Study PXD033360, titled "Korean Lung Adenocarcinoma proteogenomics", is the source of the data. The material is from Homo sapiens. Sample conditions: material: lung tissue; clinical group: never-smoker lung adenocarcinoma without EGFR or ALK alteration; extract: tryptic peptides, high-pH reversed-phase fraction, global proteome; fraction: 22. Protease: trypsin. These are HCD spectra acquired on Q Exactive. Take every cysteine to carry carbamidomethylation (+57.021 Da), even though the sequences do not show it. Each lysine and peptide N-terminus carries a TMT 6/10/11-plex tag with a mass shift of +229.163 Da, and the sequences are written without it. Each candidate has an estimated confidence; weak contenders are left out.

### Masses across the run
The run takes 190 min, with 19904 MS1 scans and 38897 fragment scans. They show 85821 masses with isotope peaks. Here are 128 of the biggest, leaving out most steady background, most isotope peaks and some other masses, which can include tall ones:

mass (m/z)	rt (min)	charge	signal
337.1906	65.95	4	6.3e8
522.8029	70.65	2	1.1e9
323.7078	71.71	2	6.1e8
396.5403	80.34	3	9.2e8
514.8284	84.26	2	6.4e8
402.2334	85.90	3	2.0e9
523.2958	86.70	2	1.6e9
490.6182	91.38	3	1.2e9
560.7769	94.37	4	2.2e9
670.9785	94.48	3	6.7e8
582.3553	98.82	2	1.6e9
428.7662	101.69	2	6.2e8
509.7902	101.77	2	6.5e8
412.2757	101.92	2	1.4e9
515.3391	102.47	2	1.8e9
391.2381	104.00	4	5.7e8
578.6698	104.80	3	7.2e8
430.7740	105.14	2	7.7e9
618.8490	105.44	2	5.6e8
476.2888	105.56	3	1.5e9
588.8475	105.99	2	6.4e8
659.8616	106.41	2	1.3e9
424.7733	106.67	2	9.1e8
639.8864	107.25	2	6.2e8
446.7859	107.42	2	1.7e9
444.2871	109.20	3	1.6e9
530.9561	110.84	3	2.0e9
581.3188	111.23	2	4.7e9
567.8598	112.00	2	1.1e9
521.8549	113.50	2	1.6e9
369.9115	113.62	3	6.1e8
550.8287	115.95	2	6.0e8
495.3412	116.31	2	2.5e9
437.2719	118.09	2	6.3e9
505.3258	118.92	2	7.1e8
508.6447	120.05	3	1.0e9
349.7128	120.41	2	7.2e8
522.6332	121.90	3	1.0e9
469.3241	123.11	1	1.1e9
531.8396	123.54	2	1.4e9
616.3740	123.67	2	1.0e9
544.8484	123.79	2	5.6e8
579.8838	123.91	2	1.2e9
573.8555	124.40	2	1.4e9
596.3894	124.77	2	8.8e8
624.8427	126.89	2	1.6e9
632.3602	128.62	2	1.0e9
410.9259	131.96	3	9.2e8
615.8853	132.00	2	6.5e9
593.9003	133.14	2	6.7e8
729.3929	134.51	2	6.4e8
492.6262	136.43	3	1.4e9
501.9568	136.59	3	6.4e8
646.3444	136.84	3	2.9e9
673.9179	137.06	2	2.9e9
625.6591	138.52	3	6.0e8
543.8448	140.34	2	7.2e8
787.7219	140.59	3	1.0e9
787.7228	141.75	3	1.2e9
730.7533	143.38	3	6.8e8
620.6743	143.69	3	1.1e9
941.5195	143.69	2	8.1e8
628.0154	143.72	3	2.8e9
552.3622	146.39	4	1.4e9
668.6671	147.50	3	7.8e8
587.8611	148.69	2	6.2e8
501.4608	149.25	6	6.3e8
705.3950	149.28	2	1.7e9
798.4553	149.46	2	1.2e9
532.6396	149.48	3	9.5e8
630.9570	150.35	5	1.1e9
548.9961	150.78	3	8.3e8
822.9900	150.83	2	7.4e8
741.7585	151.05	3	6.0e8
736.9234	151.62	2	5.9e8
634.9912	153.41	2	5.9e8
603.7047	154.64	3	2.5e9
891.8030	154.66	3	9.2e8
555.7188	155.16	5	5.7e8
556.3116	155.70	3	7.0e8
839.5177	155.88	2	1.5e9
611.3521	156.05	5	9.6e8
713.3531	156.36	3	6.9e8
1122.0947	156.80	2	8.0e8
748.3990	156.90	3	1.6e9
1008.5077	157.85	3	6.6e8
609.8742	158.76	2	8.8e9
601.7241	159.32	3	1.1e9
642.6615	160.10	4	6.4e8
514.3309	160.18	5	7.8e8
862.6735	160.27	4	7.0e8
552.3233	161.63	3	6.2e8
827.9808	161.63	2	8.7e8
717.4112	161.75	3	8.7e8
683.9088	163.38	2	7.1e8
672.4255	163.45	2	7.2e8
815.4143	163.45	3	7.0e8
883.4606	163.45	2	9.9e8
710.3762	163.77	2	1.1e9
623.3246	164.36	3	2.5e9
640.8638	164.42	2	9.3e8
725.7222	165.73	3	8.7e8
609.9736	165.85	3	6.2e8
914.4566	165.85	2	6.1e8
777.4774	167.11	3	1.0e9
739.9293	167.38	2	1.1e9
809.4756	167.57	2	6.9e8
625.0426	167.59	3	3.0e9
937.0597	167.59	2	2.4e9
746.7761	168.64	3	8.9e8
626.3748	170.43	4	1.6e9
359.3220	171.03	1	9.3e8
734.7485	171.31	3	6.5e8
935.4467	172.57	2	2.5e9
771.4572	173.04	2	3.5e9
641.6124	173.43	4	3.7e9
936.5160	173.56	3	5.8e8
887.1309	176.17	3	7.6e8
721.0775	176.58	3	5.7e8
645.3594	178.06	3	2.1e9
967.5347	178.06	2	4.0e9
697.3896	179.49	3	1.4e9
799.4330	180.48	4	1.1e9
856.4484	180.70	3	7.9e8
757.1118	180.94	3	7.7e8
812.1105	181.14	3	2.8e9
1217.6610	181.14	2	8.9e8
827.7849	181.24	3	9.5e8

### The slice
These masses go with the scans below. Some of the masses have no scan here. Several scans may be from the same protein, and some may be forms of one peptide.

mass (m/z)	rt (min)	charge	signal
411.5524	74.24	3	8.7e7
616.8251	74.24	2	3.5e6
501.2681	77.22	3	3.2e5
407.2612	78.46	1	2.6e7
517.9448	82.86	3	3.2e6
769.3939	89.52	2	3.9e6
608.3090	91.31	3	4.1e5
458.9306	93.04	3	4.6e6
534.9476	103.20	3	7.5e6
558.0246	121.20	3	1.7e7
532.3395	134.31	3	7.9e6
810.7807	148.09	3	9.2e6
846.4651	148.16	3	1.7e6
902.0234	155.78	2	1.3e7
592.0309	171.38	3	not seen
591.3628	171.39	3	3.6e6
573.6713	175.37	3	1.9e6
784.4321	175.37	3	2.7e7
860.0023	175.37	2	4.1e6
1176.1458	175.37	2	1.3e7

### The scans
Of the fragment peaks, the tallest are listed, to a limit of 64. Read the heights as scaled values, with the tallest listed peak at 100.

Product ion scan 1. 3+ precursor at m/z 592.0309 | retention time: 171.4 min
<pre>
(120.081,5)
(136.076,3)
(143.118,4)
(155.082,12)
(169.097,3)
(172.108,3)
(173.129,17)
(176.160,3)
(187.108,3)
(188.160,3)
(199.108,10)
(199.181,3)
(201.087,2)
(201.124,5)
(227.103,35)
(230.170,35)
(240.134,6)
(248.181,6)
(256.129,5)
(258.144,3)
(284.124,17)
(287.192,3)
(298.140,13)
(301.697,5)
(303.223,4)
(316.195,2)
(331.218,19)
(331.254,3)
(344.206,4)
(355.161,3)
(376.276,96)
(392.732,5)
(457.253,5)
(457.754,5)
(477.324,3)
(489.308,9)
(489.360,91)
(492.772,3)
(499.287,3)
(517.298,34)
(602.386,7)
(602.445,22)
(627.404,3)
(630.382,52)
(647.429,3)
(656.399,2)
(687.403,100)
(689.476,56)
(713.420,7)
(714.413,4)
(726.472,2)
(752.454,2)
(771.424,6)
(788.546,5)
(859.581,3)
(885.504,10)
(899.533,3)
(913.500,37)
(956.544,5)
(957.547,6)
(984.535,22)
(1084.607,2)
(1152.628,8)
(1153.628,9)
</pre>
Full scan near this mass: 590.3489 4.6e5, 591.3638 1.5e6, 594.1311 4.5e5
Match: TWLGPEAVSLLK via the M+2 peak
Confidence in the match: near certain, 99%
From: Motile sperm domain-containing protein 2 (MOSPD2, Q8NHP6)
Marked peaks:
<pre>
(120.081,5) = n/a
(136.076,3) = n/a
(143.118,4) = n/a
(155.082,12) = internal GP
(169.097,3) = internal VS-H2O
(172.108,3) = n/a
(173.129,17) = internal SL-CO
(176.160,3) = n/a
(187.108,3) = internal VS
(188.160,3) = n/a
(199.108,10) = internal PE-CO
(199.181,3) = n/a
(201.087,2) = internal EA
(201.124,5) = internal SL
(227.103,35) = internal PE
(230.170,35) = whole tag
(240.134,6) = internal AVS-H2O
(248.181,6) = n/a
(256.129,5) = n/a
(258.144,3) = internal AVS
(284.124,17) = internal GPE
(287.192,3) = n/a
(298.140,13) = internal PEA
(301.697,5) = n/a
(303.223,4) = a(1)
(316.195,2) = n/a
(331.218,19) = b(1)
(331.254,3) = n/a
(344.206,4) = n/a
(355.161,3) = internal GPEA
(376.276,96) = y(1)
(392.732,5) = n/a
(457.253,5) = n/a
(457.754,5) = n/a
(477.324,3) = n/a
(489.308,9) = a(2)
(489.360,91) = y(2)
(492.772,3) = n/a
(499.287,3) = b(2)-H2O
(517.298,34) = b(2)
(602.386,7) = a(3)
(602.445,22) = y(3)
(627.404,3) = n/a
(630.382,52) = b(3)
(647.429,3) = n/a
(656.399,2) = n/a
(687.403,100) = b(4)
(689.476,56) = y(4)
(713.420,7) = n/a
(714.413,4) = n/a
(726.472,2) = n/a
(752.454,2) = n/a
(771.424,6) = n/a
(788.546,5) = y(5)
(859.581,3) = y(6)
(885.504,10) = a(6)
(899.533,3) = n/a
(913.500,37) = b(6)
(956.544,5) = a(7)
(957.547,6) = a(7) M+1
(984.535,22) = b(7)
(1084.607,2) = n/a
(1152.628,8) = b(9)-H2O
(1153.628,9) = b(9)-H2O M+1
</pre>

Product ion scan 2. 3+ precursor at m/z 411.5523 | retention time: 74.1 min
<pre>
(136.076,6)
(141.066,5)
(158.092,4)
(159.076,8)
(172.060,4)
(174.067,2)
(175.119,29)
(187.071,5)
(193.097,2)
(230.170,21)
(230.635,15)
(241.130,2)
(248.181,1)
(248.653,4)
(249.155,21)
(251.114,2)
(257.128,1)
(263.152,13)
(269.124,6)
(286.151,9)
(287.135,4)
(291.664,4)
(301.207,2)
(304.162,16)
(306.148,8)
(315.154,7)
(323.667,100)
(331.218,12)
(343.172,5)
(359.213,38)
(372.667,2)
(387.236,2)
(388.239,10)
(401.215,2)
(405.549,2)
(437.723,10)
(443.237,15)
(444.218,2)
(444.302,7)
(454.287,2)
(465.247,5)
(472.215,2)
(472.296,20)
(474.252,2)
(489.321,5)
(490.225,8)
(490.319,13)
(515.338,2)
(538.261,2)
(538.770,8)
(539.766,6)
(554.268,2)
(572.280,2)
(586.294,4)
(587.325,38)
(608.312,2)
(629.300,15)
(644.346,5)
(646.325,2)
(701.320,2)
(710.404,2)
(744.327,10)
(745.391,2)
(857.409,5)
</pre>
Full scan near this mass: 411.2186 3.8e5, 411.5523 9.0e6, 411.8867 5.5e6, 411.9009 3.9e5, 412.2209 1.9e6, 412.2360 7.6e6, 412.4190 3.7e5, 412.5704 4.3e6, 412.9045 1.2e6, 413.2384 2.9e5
Match: ELDGERER
Confidence in the match: near certain, 99%
From: Tropomyosin alpha-4 chain (TPM4, P67936)
Marked peaks:
<pre>
(136.076,6) = n/a
(141.066,5) = n/a
(158.092,4) = y(1)-NH3
(159.076,8) = internal GE-CO
(172.060,4) = n/a
(174.067,2) = n/a
(175.119,29) = y(1)
(187.071,5) = internal GE
(193.097,2) = n/a
(230.170,21) = whole tag
(230.635,15) = y(3)(2+)
(241.130,2) = n/a
(248.181,1) = n/a
(248.653,4) = n/a
(249.155,21) = n/a
(251.114,2) = n/a
(257.128,1) = n/a
(263.152,13) = n/a
(269.124,6) = n/a
(286.151,9) = y(2)-H2O
(287.135,4) = y(2)-NH3
(291.664,4) = n/a
(301.207,2) = n/a
(304.162,16) = y(2)
(306.148,8) = n/a
(315.154,7) = y(5)-NH3(2+)
(323.667,100) = y(5)(2+)
(331.218,12) = a(1)
(343.172,5) = internal GER
(359.213,38) = b(1)
(372.667,2) = y(6)-NH3(2+)
(387.236,2) = n/a
(388.239,10) = n/a
(401.215,2) = n/a
(405.549,2) = precursor-H2O(3+)
(437.723,10) = y(7)(2+)
(443.237,15) = y(3)-NH3
(444.218,2) = n/a
(444.302,7) = a(2)
(454.287,2) = b(2)-H2O
(465.247,5) = b(6)(2+)
(472.215,2) = internal GERE
(472.296,20) = b(2)
(474.252,2) = n/a
(489.321,5) = n/a
(490.225,8) = n/a
(490.319,13) = n/a
(515.338,2) = n/a
(538.261,2) = n/a
(538.770,8) = n/a
(539.766,6) = n/a
(554.268,2) = n/a
(572.280,2) = y(4)-NH3
(586.294,4) = n/a
(587.325,38) = b(3)
(608.312,2) = n/a
(629.300,15) = y(5)-NH3
(644.346,5) = b(4)
(646.325,2) = y(5)
(701.320,2) = n/a
(710.404,2) = n/a
(744.327,10) = y(6)-NH3
(745.391,2) = n/a
(857.409,5) = y(7)-NH3
</pre>

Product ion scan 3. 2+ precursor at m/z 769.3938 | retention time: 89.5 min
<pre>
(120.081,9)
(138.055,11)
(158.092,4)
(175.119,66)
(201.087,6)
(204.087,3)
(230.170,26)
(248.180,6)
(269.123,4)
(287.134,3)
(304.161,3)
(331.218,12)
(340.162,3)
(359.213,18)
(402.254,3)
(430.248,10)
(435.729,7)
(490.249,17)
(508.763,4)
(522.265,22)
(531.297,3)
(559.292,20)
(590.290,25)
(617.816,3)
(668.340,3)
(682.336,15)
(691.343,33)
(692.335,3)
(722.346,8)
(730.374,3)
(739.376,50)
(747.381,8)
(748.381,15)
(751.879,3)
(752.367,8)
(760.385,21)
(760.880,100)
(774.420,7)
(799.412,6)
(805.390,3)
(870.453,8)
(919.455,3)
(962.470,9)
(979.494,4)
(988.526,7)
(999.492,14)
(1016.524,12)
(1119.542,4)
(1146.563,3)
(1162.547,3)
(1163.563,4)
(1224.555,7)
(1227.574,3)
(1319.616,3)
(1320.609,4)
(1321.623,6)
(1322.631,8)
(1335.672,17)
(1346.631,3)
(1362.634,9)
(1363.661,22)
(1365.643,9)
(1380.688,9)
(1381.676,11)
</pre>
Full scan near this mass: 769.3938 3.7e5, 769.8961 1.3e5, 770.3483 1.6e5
Match: EAETRAEFAER
Confidence in the match: near certain, 99%
From: Tropomyosin alpha-4 chain (TPM4, P67936) (or a close relative)
Marked peaks:
<pre>
(120.081,9) = Imm-F
(138.055,11) = n/a
(158.092,4) = y(1)-NH3
(175.119,66) = y(1)
(201.087,6) = internal AE
(204.087,3) = n/a
(230.170,26) = whole tag
(248.180,6) = n/a
(269.123,4) = n/a
(287.134,3) = y(2)-NH3
(304.161,3) = y(2)
(331.218,12) = a(1)
(340.162,3) = n/a
(359.213,18) = b(1)
(402.254,3) = a(2)
(430.248,10) = b(2)
(435.729,7) = b(6)-NH3(2+)
(490.249,17) = y(8)(2+)
(508.763,4) = b(7)(2+)
(522.265,22) = y(4)
(531.297,3) = a(3)
(559.292,20) = b(3)
(590.290,25) = y(10)(2+)
(617.816,3) = b(9)(2+)
(668.340,3) = n/a
(682.336,15) = b(10)(2+)
(691.343,33) = n/a
(692.335,3) = n/a
(722.346,8) = y(6)
(730.374,3) = n/a
(739.376,50) = n/a
(747.381,8) = n/a
(748.381,15) = n/a
(751.879,3) = n/a
(752.367,8) = n/a
(760.385,21) = precursor-H2O(2+)
(760.880,100) = precursor-NH3(2+)
(774.420,7) = n/a
(799.412,6) = b(5)-NH3
(805.390,3) = n/a
(870.453,8) = b(6)-NH3
(919.455,3) = n/a
(962.470,9) = y(8)-NH3
(979.494,4) = y(8)
(988.526,7) = a(7)
(999.492,14) = b(7)-NH3
(1016.524,12) = b(7)
(1119.542,4) = n/a
(1146.563,3) = b(8)-NH3
(1162.547,3) = y(10)-NH3
(1163.563,4) = n/a
(1224.555,7) = n/a
(1227.574,3) = n/a
(1319.616,3) = n/a
(1320.609,4) = n/a
(1321.623,6) = n/a
(1322.631,8) = n/a
(1335.672,17) = a(10)
(1346.631,3) = b(10)-NH3
(1362.634,9) = n/a
(1363.661,22) = b(10)
(1365.643,9) = n/a
(1380.688,9) = n/a
(1381.676,11) = n/a
</pre>

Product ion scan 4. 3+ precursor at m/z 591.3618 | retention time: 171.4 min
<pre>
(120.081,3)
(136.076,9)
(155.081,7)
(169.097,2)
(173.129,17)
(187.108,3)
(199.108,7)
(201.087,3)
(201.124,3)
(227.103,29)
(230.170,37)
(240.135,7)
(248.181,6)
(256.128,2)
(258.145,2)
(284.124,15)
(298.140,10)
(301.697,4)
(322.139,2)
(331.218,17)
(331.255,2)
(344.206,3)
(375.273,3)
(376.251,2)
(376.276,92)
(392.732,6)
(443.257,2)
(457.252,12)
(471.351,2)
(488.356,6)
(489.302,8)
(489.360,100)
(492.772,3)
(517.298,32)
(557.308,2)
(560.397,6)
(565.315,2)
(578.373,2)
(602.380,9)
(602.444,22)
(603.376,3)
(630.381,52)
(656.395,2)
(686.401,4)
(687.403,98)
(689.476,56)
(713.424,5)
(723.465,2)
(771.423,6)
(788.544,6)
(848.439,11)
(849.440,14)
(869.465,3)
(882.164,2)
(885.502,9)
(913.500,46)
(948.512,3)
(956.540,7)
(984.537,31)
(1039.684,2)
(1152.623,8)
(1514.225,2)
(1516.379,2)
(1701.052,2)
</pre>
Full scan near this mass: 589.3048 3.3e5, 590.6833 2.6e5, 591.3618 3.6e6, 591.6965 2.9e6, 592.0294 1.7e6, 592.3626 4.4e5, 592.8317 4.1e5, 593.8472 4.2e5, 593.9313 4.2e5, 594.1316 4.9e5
Match: TWLGPEAVSLLK
Confidence in the match: near certain, 99%
From: Motile sperm domain-containing protein 2 (MOSPD2, Q8NHP6)
Marked peaks:
<pre>
(120.081,3) = n/a
(136.076,9) = n/a
(155.081,7) = internal GP
(169.097,2) = internal VS-H2O
(173.129,17) = internal SL-CO
(187.108,3) = internal VS
(199.108,7) = internal PE-CO
(201.087,3) = internal EA
(201.124,3) = internal SL
(227.103,29) = internal PE
(230.170,37) = whole tag
(240.135,7) = internal AVS-H2O
(248.181,6) = n/a
(256.128,2) = n/a
(258.145,2) = internal AVS
(284.124,15) = internal GPE
(298.140,10) = internal PEA
(301.697,4) = n/a
(322.139,2) = n/a
(331.218,17) = b(1)
(331.255,2) = n/a
(344.206,3) = n/a
(375.273,3) = n/a
(376.251,2) = n/a
(376.276,92) = y(1)
(392.732,6) = n/a
(443.257,2) = n/a
(457.252,12) = n/a
(471.351,2) = y(2)-H2O
(488.356,6) = n/a
(489.302,8) = a(2)
(489.360,100) = y(2)
(492.772,3) = n/a
(517.298,32) = b(2)
(557.308,2) = n/a
(560.397,6) = n/a
(565.315,2) = n/a
(578.373,2) = n/a
(602.380,9) = a(3)
(602.444,22) = y(3)
(603.376,3) = n/a
(630.381,52) = b(3)
(656.395,2) = n/a
(686.401,4) = n/a
(687.403,98) = b(4)
(689.476,56) = y(4)
(713.424,5) = n/a
(723.465,2) = n/a
(771.423,6) = n/a
(788.544,6) = y(5)
(848.439,11) = n/a
(849.440,14) = n/a
(869.465,3) = n/a
(882.164,2) = n/a
(885.502,9) = a(6)
(913.500,46) = b(6)
(948.512,3) = n/a
(956.540,7) = a(7)
(984.537,31) = b(7)
(1039.684,2) = n/a
(1152.623,8) = b(9)-H2O
(1514.225,2) = n/a
(1516.379,2) = n/a
(1701.052,2) = n/a
</pre>

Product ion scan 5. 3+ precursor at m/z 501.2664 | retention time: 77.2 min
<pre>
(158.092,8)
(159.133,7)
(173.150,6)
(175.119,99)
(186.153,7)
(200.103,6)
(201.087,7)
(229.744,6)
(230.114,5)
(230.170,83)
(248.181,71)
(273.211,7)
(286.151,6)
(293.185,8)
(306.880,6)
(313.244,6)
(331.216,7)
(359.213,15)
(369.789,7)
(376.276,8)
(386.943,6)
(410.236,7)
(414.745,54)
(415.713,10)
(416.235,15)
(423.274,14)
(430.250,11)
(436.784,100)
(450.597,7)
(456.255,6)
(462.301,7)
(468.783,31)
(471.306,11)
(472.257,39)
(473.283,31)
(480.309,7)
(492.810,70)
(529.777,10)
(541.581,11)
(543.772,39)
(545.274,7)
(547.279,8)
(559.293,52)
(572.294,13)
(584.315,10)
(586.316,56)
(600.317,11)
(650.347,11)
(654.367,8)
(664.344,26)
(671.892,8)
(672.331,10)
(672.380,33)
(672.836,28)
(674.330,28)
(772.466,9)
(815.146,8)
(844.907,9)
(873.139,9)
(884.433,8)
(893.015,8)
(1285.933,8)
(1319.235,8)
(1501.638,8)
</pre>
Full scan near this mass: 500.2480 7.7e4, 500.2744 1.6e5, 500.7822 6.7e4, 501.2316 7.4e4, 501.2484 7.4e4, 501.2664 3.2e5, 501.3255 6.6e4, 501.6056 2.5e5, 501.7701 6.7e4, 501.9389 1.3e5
Match: EAEDRAQGLQR
Confidence in the match: near certain, 99%
From: Tropomyosin alpha-4 chain (TPM4, P67936)
Marked peaks:
<pre>
(158.092,8) = y(1)-NH3
(159.133,7) = n/a
(173.150,6) = n/a
(175.119,99) = y(1)
(186.153,7) = n/a
(200.103,6) = internal AQ
(201.087,7) = internal AE
(229.744,6) = n/a
(230.114,5) = n/a
(230.170,83) = whole tag
(248.181,71) = n/a
(273.211,7) = n/a
(286.151,6) = y(2)-NH3
(293.185,8) = n/a
(306.880,6) = n/a
(313.244,6) = n/a
(331.216,7) = a(1)
(359.213,15) = b(1)
(369.789,7) = n/a
(376.276,8) = n/a
(386.943,6) = n/a
(410.236,7) = n/a
(414.745,54) = y(7)(2+)
(415.713,10) = b(5)(2+)
(416.235,15) = n/a
(423.274,14) = n/a
(430.250,11) = b(2)
(436.784,100) = n/a
(450.597,7) = n/a
(456.255,6) = y(4)-NH3
(462.301,7) = n/a
(468.783,31) = n/a
(471.306,11) = n/a
(472.257,39) = y(8)(2+)
(473.283,31) = y(4)
(480.309,7) = n/a
(492.810,70) = n/a
(529.777,10) = n/a
(541.581,11) = n/a
(543.772,39) = b(8)(2+)
(545.274,7) = n/a
(547.279,8) = n/a
(559.293,52) = b(3)
(572.294,13) = y(10)(2+)
(584.315,10) = y(5)-NH3
(586.316,56) = n/a
(600.317,11) = b(9)(2+)
(650.347,11) = n/a
(654.367,8) = n/a
(664.344,26) = b(10)(2+)
(671.892,8) = n/a
(672.331,10) = n/a
(672.380,33) = y(6)
(672.836,28) = n/a
(674.330,28) = n/a
(772.466,9) = n/a
(815.146,8) = n/a
(844.907,9) = n/a
(873.139,9) = n/a
(884.433,8) = b(6)-NH3
(893.015,8) = n/a
(1285.933,8) = n/a
(1319.235,8) = n/a
(1501.638,8) = n/a
</pre>

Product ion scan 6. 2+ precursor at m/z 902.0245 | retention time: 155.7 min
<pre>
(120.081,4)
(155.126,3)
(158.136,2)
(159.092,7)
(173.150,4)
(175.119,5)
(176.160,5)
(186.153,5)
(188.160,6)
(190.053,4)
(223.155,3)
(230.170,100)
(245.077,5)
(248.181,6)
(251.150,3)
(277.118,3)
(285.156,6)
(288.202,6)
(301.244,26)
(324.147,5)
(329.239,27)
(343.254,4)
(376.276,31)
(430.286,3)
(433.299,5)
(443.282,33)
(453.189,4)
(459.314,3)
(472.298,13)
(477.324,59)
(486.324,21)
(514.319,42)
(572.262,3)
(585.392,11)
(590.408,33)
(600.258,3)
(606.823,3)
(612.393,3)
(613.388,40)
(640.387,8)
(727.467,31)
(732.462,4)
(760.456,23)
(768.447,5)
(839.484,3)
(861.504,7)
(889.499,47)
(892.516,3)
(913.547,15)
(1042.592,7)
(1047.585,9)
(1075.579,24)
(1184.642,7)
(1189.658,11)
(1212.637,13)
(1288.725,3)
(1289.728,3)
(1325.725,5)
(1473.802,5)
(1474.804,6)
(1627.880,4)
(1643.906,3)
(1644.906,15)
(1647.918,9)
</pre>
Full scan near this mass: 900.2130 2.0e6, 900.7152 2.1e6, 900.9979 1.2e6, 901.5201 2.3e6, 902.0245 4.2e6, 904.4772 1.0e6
Match: VNAVFEWHITK via the M+1 peak
Confidence in the match: near certain, 99%
From: Peroxisomal multifunctional enzyme type 2 (HSD17B4, P51659)
Marked peaks:
<pre>
(120.081,4) = Imm-F
(155.126,3) = n/a
(158.136,2) = n/a
(159.092,7) = Imm-W
(173.150,4) = n/a
(175.119,5) = n/a
(176.160,5) = n/a
(186.153,5) = n/a
(188.160,6) = n/a
(190.053,4) = n/a
(223.155,3) = internal HI-CO
(230.170,100) = whole tag
(245.077,5) = n/a
(248.181,6) = n/a
(251.150,3) = internal HI
(277.118,3) = internal FE
(285.156,6) = internal NAV
(288.202,6) = n/a
(301.244,26) = a(1)
(324.147,5) = internal WH
(329.239,27) = b(1)
(343.254,4) = n/a
(376.276,31) = y(1)
(430.286,3) = n/a
(433.299,5) = n/a
(443.282,33) = b(2)
(453.189,4) = internal EWH
(459.314,3) = y(2)-H2O
(472.298,13) = n/a
(477.324,59) = y(2)
(486.324,21) = a(3)
(514.319,42) = b(3)
(572.262,3) = n/a
(585.392,11) = a(4)
(590.408,33) = y(3)
(600.258,3) = internal FEWH
(606.823,3) = b(8)(2+)
(612.393,3) = n/a
(613.388,40) = b(4)
(640.387,8) = n/a
(727.467,31) = y(4)
(732.462,4) = a(5)
(760.456,23) = b(5)
(768.447,5) = n/a
(839.484,3) = n/a
(861.504,7) = a(6)
(889.499,47) = b(6)
(892.516,3) = precursor-H2O(2+)
(913.547,15) = y(5)
(1042.592,7) = y(6)
(1047.585,9) = a(7)
(1075.579,24) = b(7)
(1184.642,7) = a(8)
(1189.658,11) = y(7)
(1212.637,13) = b(8)
(1288.725,3) = y(8)
(1289.728,3) = y(8) M+1
(1325.725,5) = b(9)
(1473.802,5) = y(10)
(1474.804,6) = y(10) M+1
(1627.880,4) = n/a
(1643.906,3) = n/a
(1644.906,15) = n/a
(1647.918,9) = n/a
</pre>

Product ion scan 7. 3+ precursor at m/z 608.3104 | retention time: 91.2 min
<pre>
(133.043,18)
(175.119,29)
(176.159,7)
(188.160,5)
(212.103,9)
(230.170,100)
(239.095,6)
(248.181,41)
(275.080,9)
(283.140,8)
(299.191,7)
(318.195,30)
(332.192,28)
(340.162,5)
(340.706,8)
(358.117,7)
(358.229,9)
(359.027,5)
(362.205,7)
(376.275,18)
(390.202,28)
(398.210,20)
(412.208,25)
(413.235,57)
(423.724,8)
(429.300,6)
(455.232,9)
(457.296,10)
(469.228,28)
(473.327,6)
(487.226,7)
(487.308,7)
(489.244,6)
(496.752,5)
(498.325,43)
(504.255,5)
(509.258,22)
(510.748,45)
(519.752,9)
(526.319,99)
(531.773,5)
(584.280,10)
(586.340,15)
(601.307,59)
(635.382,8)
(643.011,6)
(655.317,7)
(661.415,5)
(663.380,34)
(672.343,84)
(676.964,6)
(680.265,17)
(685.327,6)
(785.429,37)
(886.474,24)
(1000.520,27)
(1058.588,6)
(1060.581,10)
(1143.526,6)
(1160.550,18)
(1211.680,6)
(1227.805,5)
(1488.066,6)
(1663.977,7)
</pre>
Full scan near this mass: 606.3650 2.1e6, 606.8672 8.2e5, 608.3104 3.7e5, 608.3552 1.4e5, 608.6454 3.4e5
Match: S[Dehydrated]NIHCNTIAPNAGSR
Confidence in the match: very likely, 90%
From: Peroxisomal multifunctional enzyme type 2 (HSD17B4, P51659)
Marked peaks:
<pre>
(133.043,18) = Imm-C(cam)
(175.119,29) = y(1)
(176.159,7) = n/a
(188.160,5) = n/a
(212.103,9) = internal PN
(230.170,100) = whole tag
(239.095,6) = n/a
(248.181,41) = n/a
(275.080,9) = internal CN
(283.140,8) = internal APN
(299.191,7) = b(1)
(318.195,30) = n/a
(332.192,28) = b(4)(2+)
(340.162,5) = internal PNAG
(340.706,8) = n/a
(358.117,7) = n/a
(358.229,9) = n/a
(359.027,5) = n/a
(362.205,7) = n/a
(376.275,18) = n/a
(390.202,28) = n/a
(398.210,20) = n/a
(412.208,25) = b(5)(2+)
(413.235,57) = b(2)
(423.724,8) = n/a
(429.300,6) = n/a
(455.232,9) = n/a
(457.296,10) = n/a
(469.228,28) = b(6)(2+)
(473.327,6) = n/a
(487.226,7) = y(5)-NH3
(487.308,7) = n/a
(489.244,6) = n/a
(496.752,5) = n/a
(498.325,43) = a(3)
(504.255,5) = y(5)
(509.258,22) = n/a
(510.748,45) = b(7)-H2O(2+)
(519.752,9) = b(7)(2+)
(526.319,99) = b(3)
(531.773,5) = n/a
(584.280,10) = y(6)-NH3
(586.340,15) = n/a
(601.307,59) = y(6)
(635.382,8) = a(4)
(643.011,6) = n/a
(655.317,7) = y(7)-NH3
(661.415,5) = n/a
(663.380,34) = b(4)
(672.343,84) = y(7)
(676.964,6) = n/a
(680.265,17) = n/a
(685.327,6) = n/a
(785.429,37) = y(8)
(886.474,24) = y(9)
(1000.520,27) = y(10)
(1058.588,6) = n/a
(1060.581,10) = n/a
(1143.526,6) = y(11)-NH3
(1160.550,18) = y(11)
(1211.680,6) = n/a
(1227.805,5) = n/a
(1488.066,6) = n/a
(1663.977,7) = n/a
</pre>

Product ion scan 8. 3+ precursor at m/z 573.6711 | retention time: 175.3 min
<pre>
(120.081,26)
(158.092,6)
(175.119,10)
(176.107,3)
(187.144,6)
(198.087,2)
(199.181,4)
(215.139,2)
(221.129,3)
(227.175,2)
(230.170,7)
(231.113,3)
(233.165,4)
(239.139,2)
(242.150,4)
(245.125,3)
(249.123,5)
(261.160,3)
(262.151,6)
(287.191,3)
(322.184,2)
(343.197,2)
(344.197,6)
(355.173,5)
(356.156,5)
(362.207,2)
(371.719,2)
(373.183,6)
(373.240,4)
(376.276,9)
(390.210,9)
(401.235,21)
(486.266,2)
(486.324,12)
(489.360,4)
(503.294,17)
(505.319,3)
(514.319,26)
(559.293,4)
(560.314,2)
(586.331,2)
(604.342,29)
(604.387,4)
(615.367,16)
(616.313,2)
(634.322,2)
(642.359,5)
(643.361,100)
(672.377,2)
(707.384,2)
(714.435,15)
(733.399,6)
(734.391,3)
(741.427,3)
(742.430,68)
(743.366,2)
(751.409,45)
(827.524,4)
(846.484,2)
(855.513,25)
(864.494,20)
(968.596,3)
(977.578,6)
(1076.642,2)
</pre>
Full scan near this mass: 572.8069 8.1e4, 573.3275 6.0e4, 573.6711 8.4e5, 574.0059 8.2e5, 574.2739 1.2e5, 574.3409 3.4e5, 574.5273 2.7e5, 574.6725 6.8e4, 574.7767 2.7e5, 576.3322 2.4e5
Match: GNLEVLLFTIQSR
Confidence in the match: near certain, 99%
From: Spectrin beta chain, erythrocytic (SPTB, P11277)
Marked peaks:
<pre>
(120.081,26) = Imm-F
(158.092,6) = y(1)-NH3
(175.119,10) = y(1)
(176.107,3) = n/a
(187.144,6) = internal TI-CO
(198.087,2) = n/a
(199.181,4) = internal LL-CO
(215.139,2) = internal TI
(221.129,3) = internal FT-CO
(227.175,2) = internal LL
(230.170,7) = whole tag
(231.113,3) = internal FT-H2O
(233.165,4) = internal LF-CO
(239.139,2) = n/a
(242.150,4) = internal IQ
(245.125,3) = y(2)-NH3
(249.123,5) = internal FT
(261.160,3) = internal LF
(262.151,6) = y(2)
(287.191,3) = b(1)
(322.184,2) = n/a
(343.197,2) = internal TIQ
(344.197,6) = internal LFT-H2O
(355.173,5) = n/a
(356.156,5) = n/a
(362.207,2) = internal LFT
(371.719,2) = n/a
(373.183,6) = y(3)-NH3
(373.240,4) = a(2)
(376.276,9) = n/a
(390.210,9) = y(3)
(401.235,21) = b(2)
(486.266,2) = y(4)-NH3
(486.324,12) = a(3)
(489.360,4) = n/a
(503.294,17) = y(4)
(505.319,3) = n/a
(514.319,26) = b(3)
(559.293,4) = n/a
(560.314,2) = n/a
(586.331,2) = y(5)-H2O
(604.342,29) = y(5)
(604.387,4) = n/a
(615.367,16) = a(4)
(616.313,2) = n/a
(634.322,2) = n/a
(642.359,5) = n/a
(643.361,100) = b(4)
(672.377,2) = n/a
(707.384,2) = n/a
(714.435,15) = a(5)
(733.399,6) = y(6)-H2O
(734.391,3) = n/a
(741.427,3) = n/a
(742.430,68) = b(5)
(743.366,2) = n/a
(751.409,45) = y(6)
(827.524,4) = a(6)
(846.484,2) = y(7)-H2O
(855.513,25) = b(6)
(864.494,20) = y(7)
(968.596,3) = b(7)
(977.578,6) = y(8)
(1076.642,2) = y(9)
</pre>

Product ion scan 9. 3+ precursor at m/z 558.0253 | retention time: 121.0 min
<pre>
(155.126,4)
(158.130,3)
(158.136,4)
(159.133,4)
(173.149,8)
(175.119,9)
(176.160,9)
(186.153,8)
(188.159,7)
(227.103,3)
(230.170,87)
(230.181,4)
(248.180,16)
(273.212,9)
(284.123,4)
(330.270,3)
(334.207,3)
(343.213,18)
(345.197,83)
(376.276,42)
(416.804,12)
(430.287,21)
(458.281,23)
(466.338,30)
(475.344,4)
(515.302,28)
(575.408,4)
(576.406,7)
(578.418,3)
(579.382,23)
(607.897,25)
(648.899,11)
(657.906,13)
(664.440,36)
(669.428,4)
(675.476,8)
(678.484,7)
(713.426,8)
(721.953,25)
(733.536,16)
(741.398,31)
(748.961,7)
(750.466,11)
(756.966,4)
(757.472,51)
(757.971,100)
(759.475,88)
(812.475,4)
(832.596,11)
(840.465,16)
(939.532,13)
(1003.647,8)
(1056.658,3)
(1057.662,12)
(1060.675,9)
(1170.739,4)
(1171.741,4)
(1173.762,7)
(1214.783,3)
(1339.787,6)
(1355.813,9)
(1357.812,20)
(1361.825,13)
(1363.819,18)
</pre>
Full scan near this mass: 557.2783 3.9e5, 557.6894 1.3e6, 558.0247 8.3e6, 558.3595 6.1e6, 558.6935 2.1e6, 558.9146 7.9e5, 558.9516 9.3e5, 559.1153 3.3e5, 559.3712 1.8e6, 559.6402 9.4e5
Match: DIGPEVVKK
Confidence in the match: near certain, 99%
From: Peroxisomal multifunctional enzyme type 2 (HSD17B4, P51659)
Marked peaks:
<pre>
(155.126,4) = n/a
(158.130,3) = n/a
(158.136,4) = n/a
(159.133,4) = n/a
(173.149,8) = n/a
(175.119,9) = n/a
(176.160,9) = n/a
(186.153,8) = n/a
(188.159,7) = n/a
(227.103,3) = n/a
(230.170,87) = whole tag
(230.181,4) = n/a
(248.180,16) = n/a
(273.212,9) = n/a
(284.123,4) = internal GPE
(330.270,3) = n/a
(334.207,3) = n/a
(343.213,18) = n/a
(345.197,83) = b(1)
(376.276,42) = y(1)
(416.804,12) = y(3)(2+)
(430.287,21) = a(2)
(458.281,23) = b(2)
(466.338,30) = y(4)(2+)
(475.344,4) = n/a
(515.302,28) = b(3)
(575.408,4) = n/a
(576.406,7) = n/a
(578.418,3) = n/a
(579.382,23) = y(6)(2+)
(607.897,25) = y(7)(2+)
(648.899,11) = b(8)(2+)
(657.906,13) = n/a
(664.440,36) = y(8)(2+)
(669.428,4) = n/a
(675.476,8) = n/a
(678.484,7) = n/a
(713.426,8) = n/a
(721.953,25) = n/a
(733.536,16) = y(2)
(741.398,31) = b(5)
(748.961,7) = n/a
(750.466,11) = n/a
(756.966,4) = n/a
(757.472,51) = n/a
(757.971,100) = n/a
(759.475,88) = n/a
(812.475,4) = a(6)
(832.596,11) = y(3)
(840.465,16) = b(6)
(939.532,13) = b(7)
(1003.647,8) = n/a
(1056.658,3) = n/a
(1057.662,12) = n/a
(1060.675,9) = n/a
(1170.739,4) = n/a
(1171.741,4) = n/a
(1173.762,7) = n/a
(1214.783,3) = y(7)
(1339.787,6) = n/a
(1355.813,9) = n/a
(1357.812,20) = n/a
(1361.825,13) = n/a
(1363.819,18) = n/a
</pre>

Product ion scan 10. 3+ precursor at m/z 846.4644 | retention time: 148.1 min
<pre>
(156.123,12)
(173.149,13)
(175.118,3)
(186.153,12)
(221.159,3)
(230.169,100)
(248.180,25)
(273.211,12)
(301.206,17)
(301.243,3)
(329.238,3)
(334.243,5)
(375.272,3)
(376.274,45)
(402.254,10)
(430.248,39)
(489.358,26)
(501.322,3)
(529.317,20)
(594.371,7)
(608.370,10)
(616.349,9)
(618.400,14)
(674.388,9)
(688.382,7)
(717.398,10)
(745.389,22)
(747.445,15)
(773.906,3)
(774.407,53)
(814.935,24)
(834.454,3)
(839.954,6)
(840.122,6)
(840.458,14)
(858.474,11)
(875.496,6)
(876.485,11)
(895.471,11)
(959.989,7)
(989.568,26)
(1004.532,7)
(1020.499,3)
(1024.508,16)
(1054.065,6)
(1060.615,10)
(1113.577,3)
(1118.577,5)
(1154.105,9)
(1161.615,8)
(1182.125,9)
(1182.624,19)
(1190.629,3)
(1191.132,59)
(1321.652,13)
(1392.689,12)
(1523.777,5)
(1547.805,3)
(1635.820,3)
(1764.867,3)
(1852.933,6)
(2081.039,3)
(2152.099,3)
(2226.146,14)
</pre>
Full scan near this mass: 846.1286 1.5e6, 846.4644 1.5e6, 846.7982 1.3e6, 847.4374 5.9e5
Match: AEVSELKCGDLEEELK via the M+1 peak
Confidence in the match: near certain, 99%
From: Tropomyosin alpha-4 chain (TPM4, P67936)
Marked peaks:
<pre>
(156.123,12) = n/a
(173.149,13) = n/a
(175.118,3) = n/a
(186.153,12) = n/a
(221.159,3) = n/a
(230.169,100) = whole tag
(248.180,25) = n/a
(273.211,12) = a(1)
(301.206,17) = b(1)
(301.243,3) = n/a
(329.238,3) = n/a
(334.243,5) = n/a
(375.272,3) = n/a
(376.274,45) = y(1)
(402.254,10) = a(2)
(430.248,39) = b(2)
(489.358,26) = y(2)
(501.322,3) = a(3)
(529.317,20) = b(3)
(594.371,7) = n/a
(608.370,10) = b(7)(2+)
(616.349,9) = b(4)
(618.400,14) = y(3)
(674.388,9) = n/a
(688.382,7) = b(8)(2+)
(717.398,10) = a(5)
(745.389,22) = b(5)
(747.445,15) = y(4)
(773.906,3) = n/a
(774.407,53) = b(10)(2+)
(814.935,24) = n/a
(834.454,3) = n/a
(839.954,6) = y(10)(2+)
(840.122,6) = precursor-H2O(3+)
(840.458,14) = precursor-NH3(3+)
(858.474,11) = b(6)
(875.496,6) = n/a
(876.485,11) = y(5)
(895.471,11) = b(12)(2+)
(959.989,7) = b(13)(2+)
(989.568,26) = y(6)
(1004.532,7) = y(13)(2+)
(1020.499,3) = n/a
(1024.508,16) = b(14)(2+)
(1054.065,6) = y(14)(2+)
(1060.615,10) = n/a
(1113.577,3) = n/a
(1118.577,5) = n/a
(1154.105,9) = n/a
(1161.615,8) = y(8)
(1182.125,9) = n/a
(1182.624,19) = n/a
(1190.629,3) = n/a
(1191.132,59) = n/a
(1321.652,13) = y(9)
(1392.689,12) = n/a
(1523.777,5) = n/a
(1547.805,3) = b(10)
(1635.820,3) = n/a
(1764.867,3) = n/a
(1852.933,6) = n/a
(2081.039,3) = n/a
(2152.099,3) = n/a
(2226.146,14) = n/a
</pre>

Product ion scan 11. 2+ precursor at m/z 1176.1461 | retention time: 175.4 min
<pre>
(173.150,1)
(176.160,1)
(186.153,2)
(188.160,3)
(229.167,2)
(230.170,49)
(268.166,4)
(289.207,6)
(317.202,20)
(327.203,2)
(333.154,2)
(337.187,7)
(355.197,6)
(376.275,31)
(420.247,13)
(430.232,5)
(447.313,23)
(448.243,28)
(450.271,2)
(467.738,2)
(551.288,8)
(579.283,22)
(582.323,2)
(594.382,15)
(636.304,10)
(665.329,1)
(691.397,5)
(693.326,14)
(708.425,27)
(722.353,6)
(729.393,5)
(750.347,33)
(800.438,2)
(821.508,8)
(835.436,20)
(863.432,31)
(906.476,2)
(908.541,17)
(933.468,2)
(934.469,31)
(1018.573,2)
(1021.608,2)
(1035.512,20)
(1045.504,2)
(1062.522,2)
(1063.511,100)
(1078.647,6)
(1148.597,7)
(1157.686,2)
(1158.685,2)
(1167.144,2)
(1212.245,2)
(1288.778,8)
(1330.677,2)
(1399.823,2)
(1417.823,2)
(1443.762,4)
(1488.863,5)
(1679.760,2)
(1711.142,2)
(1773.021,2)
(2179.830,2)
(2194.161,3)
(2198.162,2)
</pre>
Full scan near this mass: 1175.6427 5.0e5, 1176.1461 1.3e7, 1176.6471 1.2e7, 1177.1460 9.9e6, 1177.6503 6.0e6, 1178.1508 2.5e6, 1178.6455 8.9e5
Match: SMMGGGLAEIPGLSINFAK
Confidence in the match: near certain, 99%
From: Peroxisomal multifunctional enzyme type 2 (HSD17B4, P51659)
Marked peaks:
<pre>
(173.150,1) = n/a
(176.160,1) = n/a
(186.153,2) = n/a
(188.160,3) = n/a
(229.167,2) = n/a
(230.170,49) = whole tag
(268.166,4) = internal IPG
(289.207,6) = a(1)
(317.202,20) = b(1)
(327.203,2) = n/a
(333.154,2) = internal NFA
(337.187,7) = n/a
(355.197,6) = internal PGLS
(376.275,31) = y(1)
(420.247,13) = a(2)
(430.232,5) = b(2)-H2O
(447.313,23) = y(2)
(448.243,28) = b(2)
(450.271,2) = n/a
(467.738,2) = n/a
(551.288,8) = a(3)
(579.283,22) = b(3)
(582.323,2) = internal PGLSIN
(594.382,15) = y(3)
(636.304,10) = b(4)
(665.329,1) = a(5)
(691.397,5) = y(4)-NH3
(693.326,14) = b(5)
(708.425,27) = y(4)
(722.353,6) = a(6)
(729.393,5) = n/a
(750.347,33) = b(6)
(800.438,2) = n/a
(821.508,8) = y(5)
(835.436,20) = a(7)
(863.432,31) = b(7)
(906.476,2) = a(8)
(908.541,17) = y(6)
(933.468,2) = n/a
(934.469,31) = b(8)
(1018.573,2) = n/a
(1021.608,2) = n/a
(1035.512,20) = a(9)
(1045.504,2) = b(9)-H2O
(1062.522,2) = n/a
(1063.511,100) = b(9)
(1078.647,6) = y(8)
(1148.597,7) = n/a
(1157.686,2) = y(9)-H2O
(1158.685,2) = y(9)-H2O M+1
(1167.144,2) = precursor-H2O(2+)
(1212.245,2) = n/a
(1288.778,8) = y(10)
(1330.677,2) = b(12)
(1399.823,2) = y(11)-H2O
(1417.823,2) = y(11)
(1443.762,4) = b(13)
(1488.863,5) = y(12)
(1679.760,2) = n/a
(1711.142,2) = n/a
(1773.021,2) = y(16)
(2179.830,2) = n/a
(2194.161,3) = n/a
(2198.162,2) = n/a
</pre>

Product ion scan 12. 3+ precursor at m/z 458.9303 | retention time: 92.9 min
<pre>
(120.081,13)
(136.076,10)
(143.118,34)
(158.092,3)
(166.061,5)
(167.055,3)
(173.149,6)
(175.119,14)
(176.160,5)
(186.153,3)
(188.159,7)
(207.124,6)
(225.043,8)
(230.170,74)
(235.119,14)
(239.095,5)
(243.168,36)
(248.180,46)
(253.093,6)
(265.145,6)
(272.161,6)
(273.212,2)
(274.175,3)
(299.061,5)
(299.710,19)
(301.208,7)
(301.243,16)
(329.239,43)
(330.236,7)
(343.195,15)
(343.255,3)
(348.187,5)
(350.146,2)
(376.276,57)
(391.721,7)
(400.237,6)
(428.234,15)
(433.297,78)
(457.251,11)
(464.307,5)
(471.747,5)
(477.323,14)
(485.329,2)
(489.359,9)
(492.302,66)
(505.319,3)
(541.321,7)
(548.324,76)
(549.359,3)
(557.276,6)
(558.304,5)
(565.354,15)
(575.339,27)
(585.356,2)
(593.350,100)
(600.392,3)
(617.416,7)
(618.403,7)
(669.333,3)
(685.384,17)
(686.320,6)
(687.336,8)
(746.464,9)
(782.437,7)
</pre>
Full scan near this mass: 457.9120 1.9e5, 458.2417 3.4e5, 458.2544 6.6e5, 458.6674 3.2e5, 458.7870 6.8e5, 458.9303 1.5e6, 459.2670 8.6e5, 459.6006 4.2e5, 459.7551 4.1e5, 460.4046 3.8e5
Match: VYTPHDGK
Confidence in the match: near certain, 99%
From: Spectrin beta chain, erythrocytic (SPTB, P11277)
Marked peaks:
<pre>
(120.081,13) = n/a
(136.076,10) = Imm-Y
(143.118,34) = n/a
(158.092,3) = n/a
(166.061,5) = n/a
(167.055,3) = n/a
(173.149,6) = n/a
(175.119,14) = n/a
(176.160,5) = n/a
(186.153,3) = n/a
(188.159,7) = n/a
(207.124,6) = internal PH-CO
(225.043,8) = n/a
(230.170,74) = whole tag
(235.119,14) = internal PH
(239.095,5) = n/a
(243.168,36) = n/a
(248.180,46) = n/a
(253.093,6) = internal HD
(265.145,6) = n/a
(272.161,6) = n/a
(273.212,2) = n/a
(274.175,3) = n/a
(299.061,5) = n/a
(299.710,19) = n/a
(301.208,7) = n/a
(301.243,16) = a(1)
(329.239,43) = b(1)
(330.236,7) = n/a
(343.195,15) = y(4)(2+)
(343.255,3) = n/a
(348.187,5) = n/a
(350.146,2) = internal PHD
(376.276,57) = y(1)
(391.721,7) = y(5)(2+)
(400.237,6) = n/a
(428.234,15) = n/a
(433.297,78) = y(2)
(457.251,11) = n/a
(464.307,5) = a(2)
(471.747,5) = b(6)(2+)
(477.323,14) = n/a
(485.329,2) = n/a
(489.359,9) = n/a
(492.302,66) = b(2)
(505.319,3) = n/a
(541.321,7) = n/a
(548.324,76) = y(3)
(549.359,3) = n/a
(557.276,6) = n/a
(558.304,5) = n/a
(565.354,15) = a(3)
(575.339,27) = b(3)-H2O
(585.356,2) = n/a
(593.350,100) = b(3)
(600.392,3) = n/a
(617.416,7) = n/a
(618.403,7) = n/a
(669.333,3) = n/a
(685.384,17) = y(4)
(686.320,6) = n/a
(687.336,8) = n/a
(746.464,9) = n/a
(782.437,7) = y(5)
</pre>

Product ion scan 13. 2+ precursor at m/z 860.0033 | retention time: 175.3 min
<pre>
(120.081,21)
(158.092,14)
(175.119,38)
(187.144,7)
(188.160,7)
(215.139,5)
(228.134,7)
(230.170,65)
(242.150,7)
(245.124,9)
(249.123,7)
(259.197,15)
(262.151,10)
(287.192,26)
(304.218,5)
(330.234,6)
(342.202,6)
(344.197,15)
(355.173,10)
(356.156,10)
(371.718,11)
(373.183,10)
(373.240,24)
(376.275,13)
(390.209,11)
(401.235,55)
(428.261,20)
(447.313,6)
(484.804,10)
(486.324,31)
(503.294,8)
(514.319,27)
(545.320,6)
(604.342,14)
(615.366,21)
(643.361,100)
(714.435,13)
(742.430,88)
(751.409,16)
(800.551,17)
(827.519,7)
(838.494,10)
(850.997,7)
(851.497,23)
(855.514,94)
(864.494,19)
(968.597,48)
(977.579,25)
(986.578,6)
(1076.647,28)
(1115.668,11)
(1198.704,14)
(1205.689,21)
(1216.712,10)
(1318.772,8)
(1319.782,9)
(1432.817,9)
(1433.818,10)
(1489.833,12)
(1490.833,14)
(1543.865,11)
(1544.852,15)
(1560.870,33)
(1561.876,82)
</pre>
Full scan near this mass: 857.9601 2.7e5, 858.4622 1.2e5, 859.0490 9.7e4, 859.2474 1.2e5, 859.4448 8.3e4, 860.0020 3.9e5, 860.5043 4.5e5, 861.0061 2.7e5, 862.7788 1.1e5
Same neutral mass as scan 8, at another charge and at about the same time. Recurring here: scan 8's y(2), y(3), y(4), y(5), y(6), y(7), y(8) and y(9).
Match: GNLEVLLFTIQSR
Confidence in the match: near certain, 99%
From: Spectrin beta chain, erythrocytic (SPTB, P11277)
Marked peaks:
<pre>
(120.081,21) = Imm-F
(158.092,14) = y(1)-NH3
(175.119,38) = y(1)
(187.144,7) = internal TI-CO
(188.160,7) = n/a
(215.139,5) = internal TI
(228.134,7) = internal NL
(230.170,65) = whole tag
(242.150,7) = internal IQ
(245.124,9) = y(2)-NH3
(249.123,7) = internal FT
(259.197,15) = a(1)
(262.151,10) = y(2)
(287.192,26) = b(1)
(304.218,5) = n/a
(330.234,6) = n/a
(342.202,6) = internal LEV
(344.197,15) = n/a
(355.173,10) = n/a
(356.156,10) = n/a
(371.718,11) = n/a
(373.183,10) = y(3)-NH3
(373.240,24) = a(2)
(376.275,13) = n/a
(390.209,11) = y(3)
(401.235,55) = b(2)
(428.261,20) = n/a
(447.313,6) = n/a
(484.804,10) = n/a
(486.324,31) = a(3)
(503.294,8) = y(4)
(514.319,27) = b(3)
(545.320,6) = n/a
(604.342,14) = y(5)
(615.366,21) = a(4)
(643.361,100) = b(4)
(714.435,13) = a(5)
(742.430,88) = b(5)
(751.409,16) = y(6)
(800.551,17) = n/a
(827.519,7) = a(6)
(838.494,10) = b(6)-NH3
(850.997,7) = precursor-H2O(2+)
(851.497,23) = precursor-NH3(2+)
(855.514,94) = b(6)
(864.494,19) = y(7)
(968.597,48) = b(7)
(977.579,25) = y(8)
(986.578,6) = n/a
(1076.647,28) = y(9)
(1115.668,11) = b(8)
(1198.704,14) = b(9)-H2O
(1205.689,21) = y(10)
(1216.712,10) = b(9)
(1318.772,8) = y(11)
(1319.782,9) = y(11) M+1
(1432.817,9) = y(12)
(1433.818,10) = y(12) M+1
(1489.833,12) = n/a
(1490.833,14) = n/a
(1543.865,11) = n/a
(1544.852,15) = n/a
(1560.870,33) = n/a
(1561.876,82) = n/a
</pre>

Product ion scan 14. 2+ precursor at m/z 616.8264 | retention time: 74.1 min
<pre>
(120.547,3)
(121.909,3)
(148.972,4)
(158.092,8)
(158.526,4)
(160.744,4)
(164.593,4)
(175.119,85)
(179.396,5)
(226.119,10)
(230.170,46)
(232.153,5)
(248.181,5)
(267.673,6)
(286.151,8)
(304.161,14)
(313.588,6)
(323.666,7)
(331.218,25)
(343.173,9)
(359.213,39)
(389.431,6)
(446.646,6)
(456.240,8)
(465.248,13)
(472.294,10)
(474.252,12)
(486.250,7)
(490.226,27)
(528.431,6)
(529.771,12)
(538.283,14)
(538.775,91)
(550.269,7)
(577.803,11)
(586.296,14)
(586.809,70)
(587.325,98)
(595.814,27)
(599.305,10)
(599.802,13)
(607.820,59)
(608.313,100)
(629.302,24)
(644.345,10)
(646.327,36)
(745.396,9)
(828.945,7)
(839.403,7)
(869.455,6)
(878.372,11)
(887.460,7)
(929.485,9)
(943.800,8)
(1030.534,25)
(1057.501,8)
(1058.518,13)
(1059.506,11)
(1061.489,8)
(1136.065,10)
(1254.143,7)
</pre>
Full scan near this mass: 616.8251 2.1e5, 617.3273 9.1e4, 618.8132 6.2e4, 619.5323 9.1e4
Same neutral mass as scan 2, in a different charge state and at about the same time. The peaks in common include scan 2's b(2), b(3), b(4), b(6)(2+), y(1), y(2), y(5) and y(5)(2+).
Match: ELDGERER
Confidence in the match: very likely, 95%
From: Tropomyosin alpha-4 chain (TPM4, P67936)
Marked peaks:
<pre>
(120.547,3) = n/a
(121.909,3) = n/a
(148.972,4) = n/a
(158.092,8) = y(1)-NH3
(158.526,4) = n/a
(160.744,4) = n/a
(164.593,4) = n/a
(175.119,85) = y(1)
(179.396,5) = n/a
(226.119,10) = n/a
(230.170,46) = whole tag
(232.153,5) = n/a
(248.181,5) = n/a
(267.673,6) = n/a
(286.151,8) = y(2)-H2O
(304.161,14) = y(2)
(313.588,6) = n/a
(323.666,7) = y(5)(2+)
(331.218,25) = a(1)
(343.173,9) = internal GER
(359.213,39) = b(1)
(389.431,6) = n/a
(446.646,6) = n/a
(456.240,8) = b(6)-H2O(2+)
(465.248,13) = b(6)(2+)
(472.294,10) = b(2)
(474.252,12) = n/a
(486.250,7) = n/a
(490.226,27) = n/a
(528.431,6) = n/a
(529.771,12) = b(7)(2+)
(538.283,14) = n/a
(538.775,91) = n/a
(550.269,7) = n/a
(577.803,11) = n/a
(586.296,14) = n/a
(586.809,70) = n/a
(587.325,98) = b(3)
(595.814,27) = n/a
(599.305,10) = n/a
(599.802,13) = n/a
(607.820,59) = precursor-H2O(2+)
(608.313,100) = precursor-NH3(2+)
(629.302,24) = y(5)-NH3
(644.345,10) = b(4)
(646.327,36) = y(5)
(745.396,9) = n/a
(828.945,7) = n/a
(839.403,7) = n/a
(869.455,6) = n/a
(878.372,11) = n/a
(887.460,7) = n/a
(929.485,9) = b(6)
(943.800,8) = n/a
(1030.534,25) = a(7)
(1057.501,8) = n/a
(1058.518,13) = b(7)
(1059.506,11) = n/a
(1061.489,8) = n/a
(1136.065,10) = n/a
(1254.143,7) = n/a
</pre>

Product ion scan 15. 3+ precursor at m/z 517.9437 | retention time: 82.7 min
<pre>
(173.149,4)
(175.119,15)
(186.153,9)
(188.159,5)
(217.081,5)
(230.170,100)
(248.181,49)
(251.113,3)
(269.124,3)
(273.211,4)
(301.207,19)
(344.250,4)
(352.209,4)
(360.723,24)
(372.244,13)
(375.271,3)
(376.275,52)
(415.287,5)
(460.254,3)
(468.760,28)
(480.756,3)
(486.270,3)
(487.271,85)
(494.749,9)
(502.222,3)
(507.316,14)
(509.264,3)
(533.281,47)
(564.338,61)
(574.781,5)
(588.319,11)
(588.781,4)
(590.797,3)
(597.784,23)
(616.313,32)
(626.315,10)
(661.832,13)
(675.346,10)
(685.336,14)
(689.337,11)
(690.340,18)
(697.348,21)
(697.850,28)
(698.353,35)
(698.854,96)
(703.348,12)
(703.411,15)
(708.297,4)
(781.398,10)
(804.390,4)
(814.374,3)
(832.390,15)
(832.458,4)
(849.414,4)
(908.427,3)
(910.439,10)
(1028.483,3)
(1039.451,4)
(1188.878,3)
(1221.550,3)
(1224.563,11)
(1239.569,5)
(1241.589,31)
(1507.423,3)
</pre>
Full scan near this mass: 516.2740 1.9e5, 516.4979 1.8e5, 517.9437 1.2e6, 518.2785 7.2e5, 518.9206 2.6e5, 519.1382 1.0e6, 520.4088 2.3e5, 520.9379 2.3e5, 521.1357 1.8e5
Match: AADESERGMK
Confidence in the match: near certain, 99%
From: Tropomyosin alpha-4 chain (TPM4, P67936) (or a close relative)
Marked peaks:
<pre>
(173.149,4) = n/a
(175.119,15) = n/a
(186.153,9) = n/a
(188.159,5) = n/a
(217.081,5) = internal ES
(230.170,100) = whole tag
(248.181,49) = n/a
(251.113,3) = n/a
(269.124,3) = n/a
(273.211,4) = a(1)
(301.207,19) = b(1)
(344.250,4) = a(2)
(352.209,4) = y(4)-NH3(2+)
(360.723,24) = y(4)(2+)
(372.244,13) = b(2)
(375.271,3) = n/a
(376.275,52) = y(1)
(415.287,5) = n/a
(460.254,3) = n/a
(468.760,28) = y(6)(2+)
(480.756,3) = n/a
(486.270,3) = n/a
(487.271,85) = b(3)
(494.749,9) = b(7)(2+)
(502.222,3) = internal ESER
(507.316,14) = y(2)
(509.264,3) = n/a
(533.281,47) = y(7)(2+)
(564.338,61) = y(3)
(574.781,5) = n/a
(588.319,11) = a(4)
(588.781,4) = b(9)(2+)
(590.797,3) = y(8)(2+)
(597.784,23) = n/a
(616.313,32) = b(4)
(626.315,10) = y(9)(2+)
(661.832,13) = n/a
(675.346,10) = a(5)
(685.336,14) = b(5)-H2O
(689.337,11) = n/a
(690.340,18) = n/a
(697.348,21) = n/a
(697.850,28) = n/a
(698.353,35) = n/a
(698.854,96) = n/a
(703.348,12) = b(5)
(703.411,15) = y(4)-NH3
(708.297,4) = n/a
(781.398,10) = n/a
(804.390,4) = a(6)
(814.374,3) = b(6)-H2O
(832.390,15) = b(6)
(832.458,4) = y(5)-NH3
(849.414,4) = n/a
(908.427,3) = n/a
(910.439,10) = n/a
(1028.483,3) = b(8)-NH3
(1039.451,4) = n/a
(1188.878,3) = n/a
(1221.550,3) = n/a
(1224.563,11) = n/a
(1239.569,5) = n/a
(1241.589,31) = n/a
(1507.423,3) = n/a
</pre>

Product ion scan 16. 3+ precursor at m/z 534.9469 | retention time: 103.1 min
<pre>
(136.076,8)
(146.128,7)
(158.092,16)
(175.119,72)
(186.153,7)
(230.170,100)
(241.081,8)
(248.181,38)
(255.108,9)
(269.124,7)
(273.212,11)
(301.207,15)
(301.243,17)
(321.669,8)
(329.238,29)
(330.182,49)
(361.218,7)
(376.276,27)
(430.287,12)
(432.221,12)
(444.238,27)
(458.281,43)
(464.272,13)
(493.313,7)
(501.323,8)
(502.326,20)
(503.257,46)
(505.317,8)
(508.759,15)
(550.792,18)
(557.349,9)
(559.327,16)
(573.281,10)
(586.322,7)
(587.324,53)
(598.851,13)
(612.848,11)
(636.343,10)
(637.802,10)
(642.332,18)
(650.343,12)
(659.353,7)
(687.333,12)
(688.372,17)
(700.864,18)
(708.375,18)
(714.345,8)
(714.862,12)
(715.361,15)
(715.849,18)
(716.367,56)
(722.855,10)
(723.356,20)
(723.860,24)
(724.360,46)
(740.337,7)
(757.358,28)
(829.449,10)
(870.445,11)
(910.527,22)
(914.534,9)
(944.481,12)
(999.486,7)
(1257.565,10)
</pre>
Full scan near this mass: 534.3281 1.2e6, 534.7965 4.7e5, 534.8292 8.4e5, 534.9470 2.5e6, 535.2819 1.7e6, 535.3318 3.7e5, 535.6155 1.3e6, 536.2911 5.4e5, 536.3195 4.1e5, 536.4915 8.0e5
Match: VEEELDRAQER
Confidence in the match: near certain, 99%
From: Tropomyosin alpha-4 chain (TPM4, P67936) (or a close relative)
Marked peaks:
<pre>
(136.076,8) = n/a
(146.128,7) = n/a
(158.092,16) = y(1)-NH3
(175.119,72) = y(1)
(186.153,7) = n/a
(230.170,100) = whole tag
(241.081,8) = n/a
(248.181,38) = n/a
(255.108,9) = n/a
(269.124,7) = n/a
(273.212,11) = n/a
(301.207,15) = n/a
(301.243,17) = a(1)
(321.669,8) = y(5)-NH3(2+)
(329.238,29) = b(1)
(330.182,49) = y(5)(2+)
(361.218,7) = n/a
(376.276,27) = n/a
(430.287,12) = a(2)
(432.221,12) = y(3)
(444.238,27) = y(7)(2+)
(458.281,43) = b(2)
(464.272,13) = n/a
(493.313,7) = n/a
(501.323,8) = n/a
(502.326,20) = n/a
(503.257,46) = y(4)
(505.317,8) = n/a
(508.759,15) = y(8)(2+)
(550.792,18) = b(7)(2+)
(557.349,9) = n/a
(559.327,16) = a(3)
(573.281,10) = y(9)(2+)
(586.322,7) = n/a
(587.324,53) = b(3)
(598.851,13) = n/a
(612.848,11) = n/a
(636.343,10) = n/a
(637.802,10) = y(10)(2+)
(642.332,18) = y(5)-NH3
(650.343,12) = b(9)(2+)
(659.353,7) = y(5)
(687.333,12) = n/a
(688.372,17) = a(4)
(700.864,18) = n/a
(708.375,18) = n/a
(714.345,8) = n/a
(714.862,12) = b(10)(2+)
(715.361,15) = b(10)(2+) M+1
(715.849,18) = n/a
(716.367,56) = b(4)
(722.855,10) = n/a
(723.356,20) = n/a
(723.860,24) = n/a
(724.360,46) = n/a
(740.337,7) = n/a
(757.358,28) = y(6)-NH3
(829.449,10) = b(5)
(870.445,11) = y(7)-NH3
(910.527,22) = n/a
(914.534,9) = n/a
(944.481,12) = b(6)
(999.486,7) = y(8)-NH3
(1257.565,10) = y(10)-NH3
</pre>

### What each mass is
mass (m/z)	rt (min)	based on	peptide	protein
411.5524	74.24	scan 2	ELDGERER	TPM4
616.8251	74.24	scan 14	ELDGERER	TPM4
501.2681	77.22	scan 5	EAEDRAQGLQR	TPM4
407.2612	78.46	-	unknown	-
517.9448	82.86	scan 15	AADESERGMK	TPM4 (or a close relative)
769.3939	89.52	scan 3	EAETRAEFAER	TPM4 (or a close relative)
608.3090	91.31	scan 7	S[Dehydrated]NIHCNTIAPNAGSR	HSD17B4
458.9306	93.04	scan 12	VYTPHDGK	SPTB
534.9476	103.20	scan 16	VEEELDRAQER	TPM4 (or a close relative)
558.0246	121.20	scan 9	DIGPEVVKK	HSD17B4
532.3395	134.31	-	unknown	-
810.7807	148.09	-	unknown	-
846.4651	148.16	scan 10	AEVSELKCGDLEEELK via the M+1 peak	TPM4
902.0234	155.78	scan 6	VNAVFEWHITK via the M+1 peak	HSD17B4
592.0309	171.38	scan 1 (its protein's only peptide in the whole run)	TWLGPEAVSLLK via the M+2 peak	MOSPD2 (rests on one peptide)
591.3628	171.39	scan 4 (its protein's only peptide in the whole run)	TWLGPEAVSLLK	MOSPD2 (rests on one peptide)
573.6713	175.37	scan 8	GNLEVLLFTIQSR	SPTB
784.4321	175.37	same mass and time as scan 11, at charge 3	SMMGGGLAEIPGLSINFAK	HSD17B4
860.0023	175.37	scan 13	GNLEVLLFTIQSR	SPTB
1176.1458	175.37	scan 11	SMMGGGLAEIPGLSINFAK	HSD17B4

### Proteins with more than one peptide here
- Scans 2, 3, 5, 10, 14, 15 and 16: 6 peptides of Tropomyosin alpha-4 chain (TPM4, P67936). These scans cover residues 23-41, 59-69, 83-92, 147-162 and 198-208 of its 248 residues. 3 of the peptides could also come from a close relative.
- Scans 6, 7, 9 and 11: 4 peptides of Peroxisomal multifunctional enzyme type 2 (HSD17B4, P51659). These scans cover residues 185-199, 385-403 and 637-656 of its 736 residues.
- Scans 8, 12 and 13: 2 peptides of Spectrin beta chain, erythrocytic (SPTB, P11277). These scans cover residues 360-372 and 380-387 of its 2137 residues.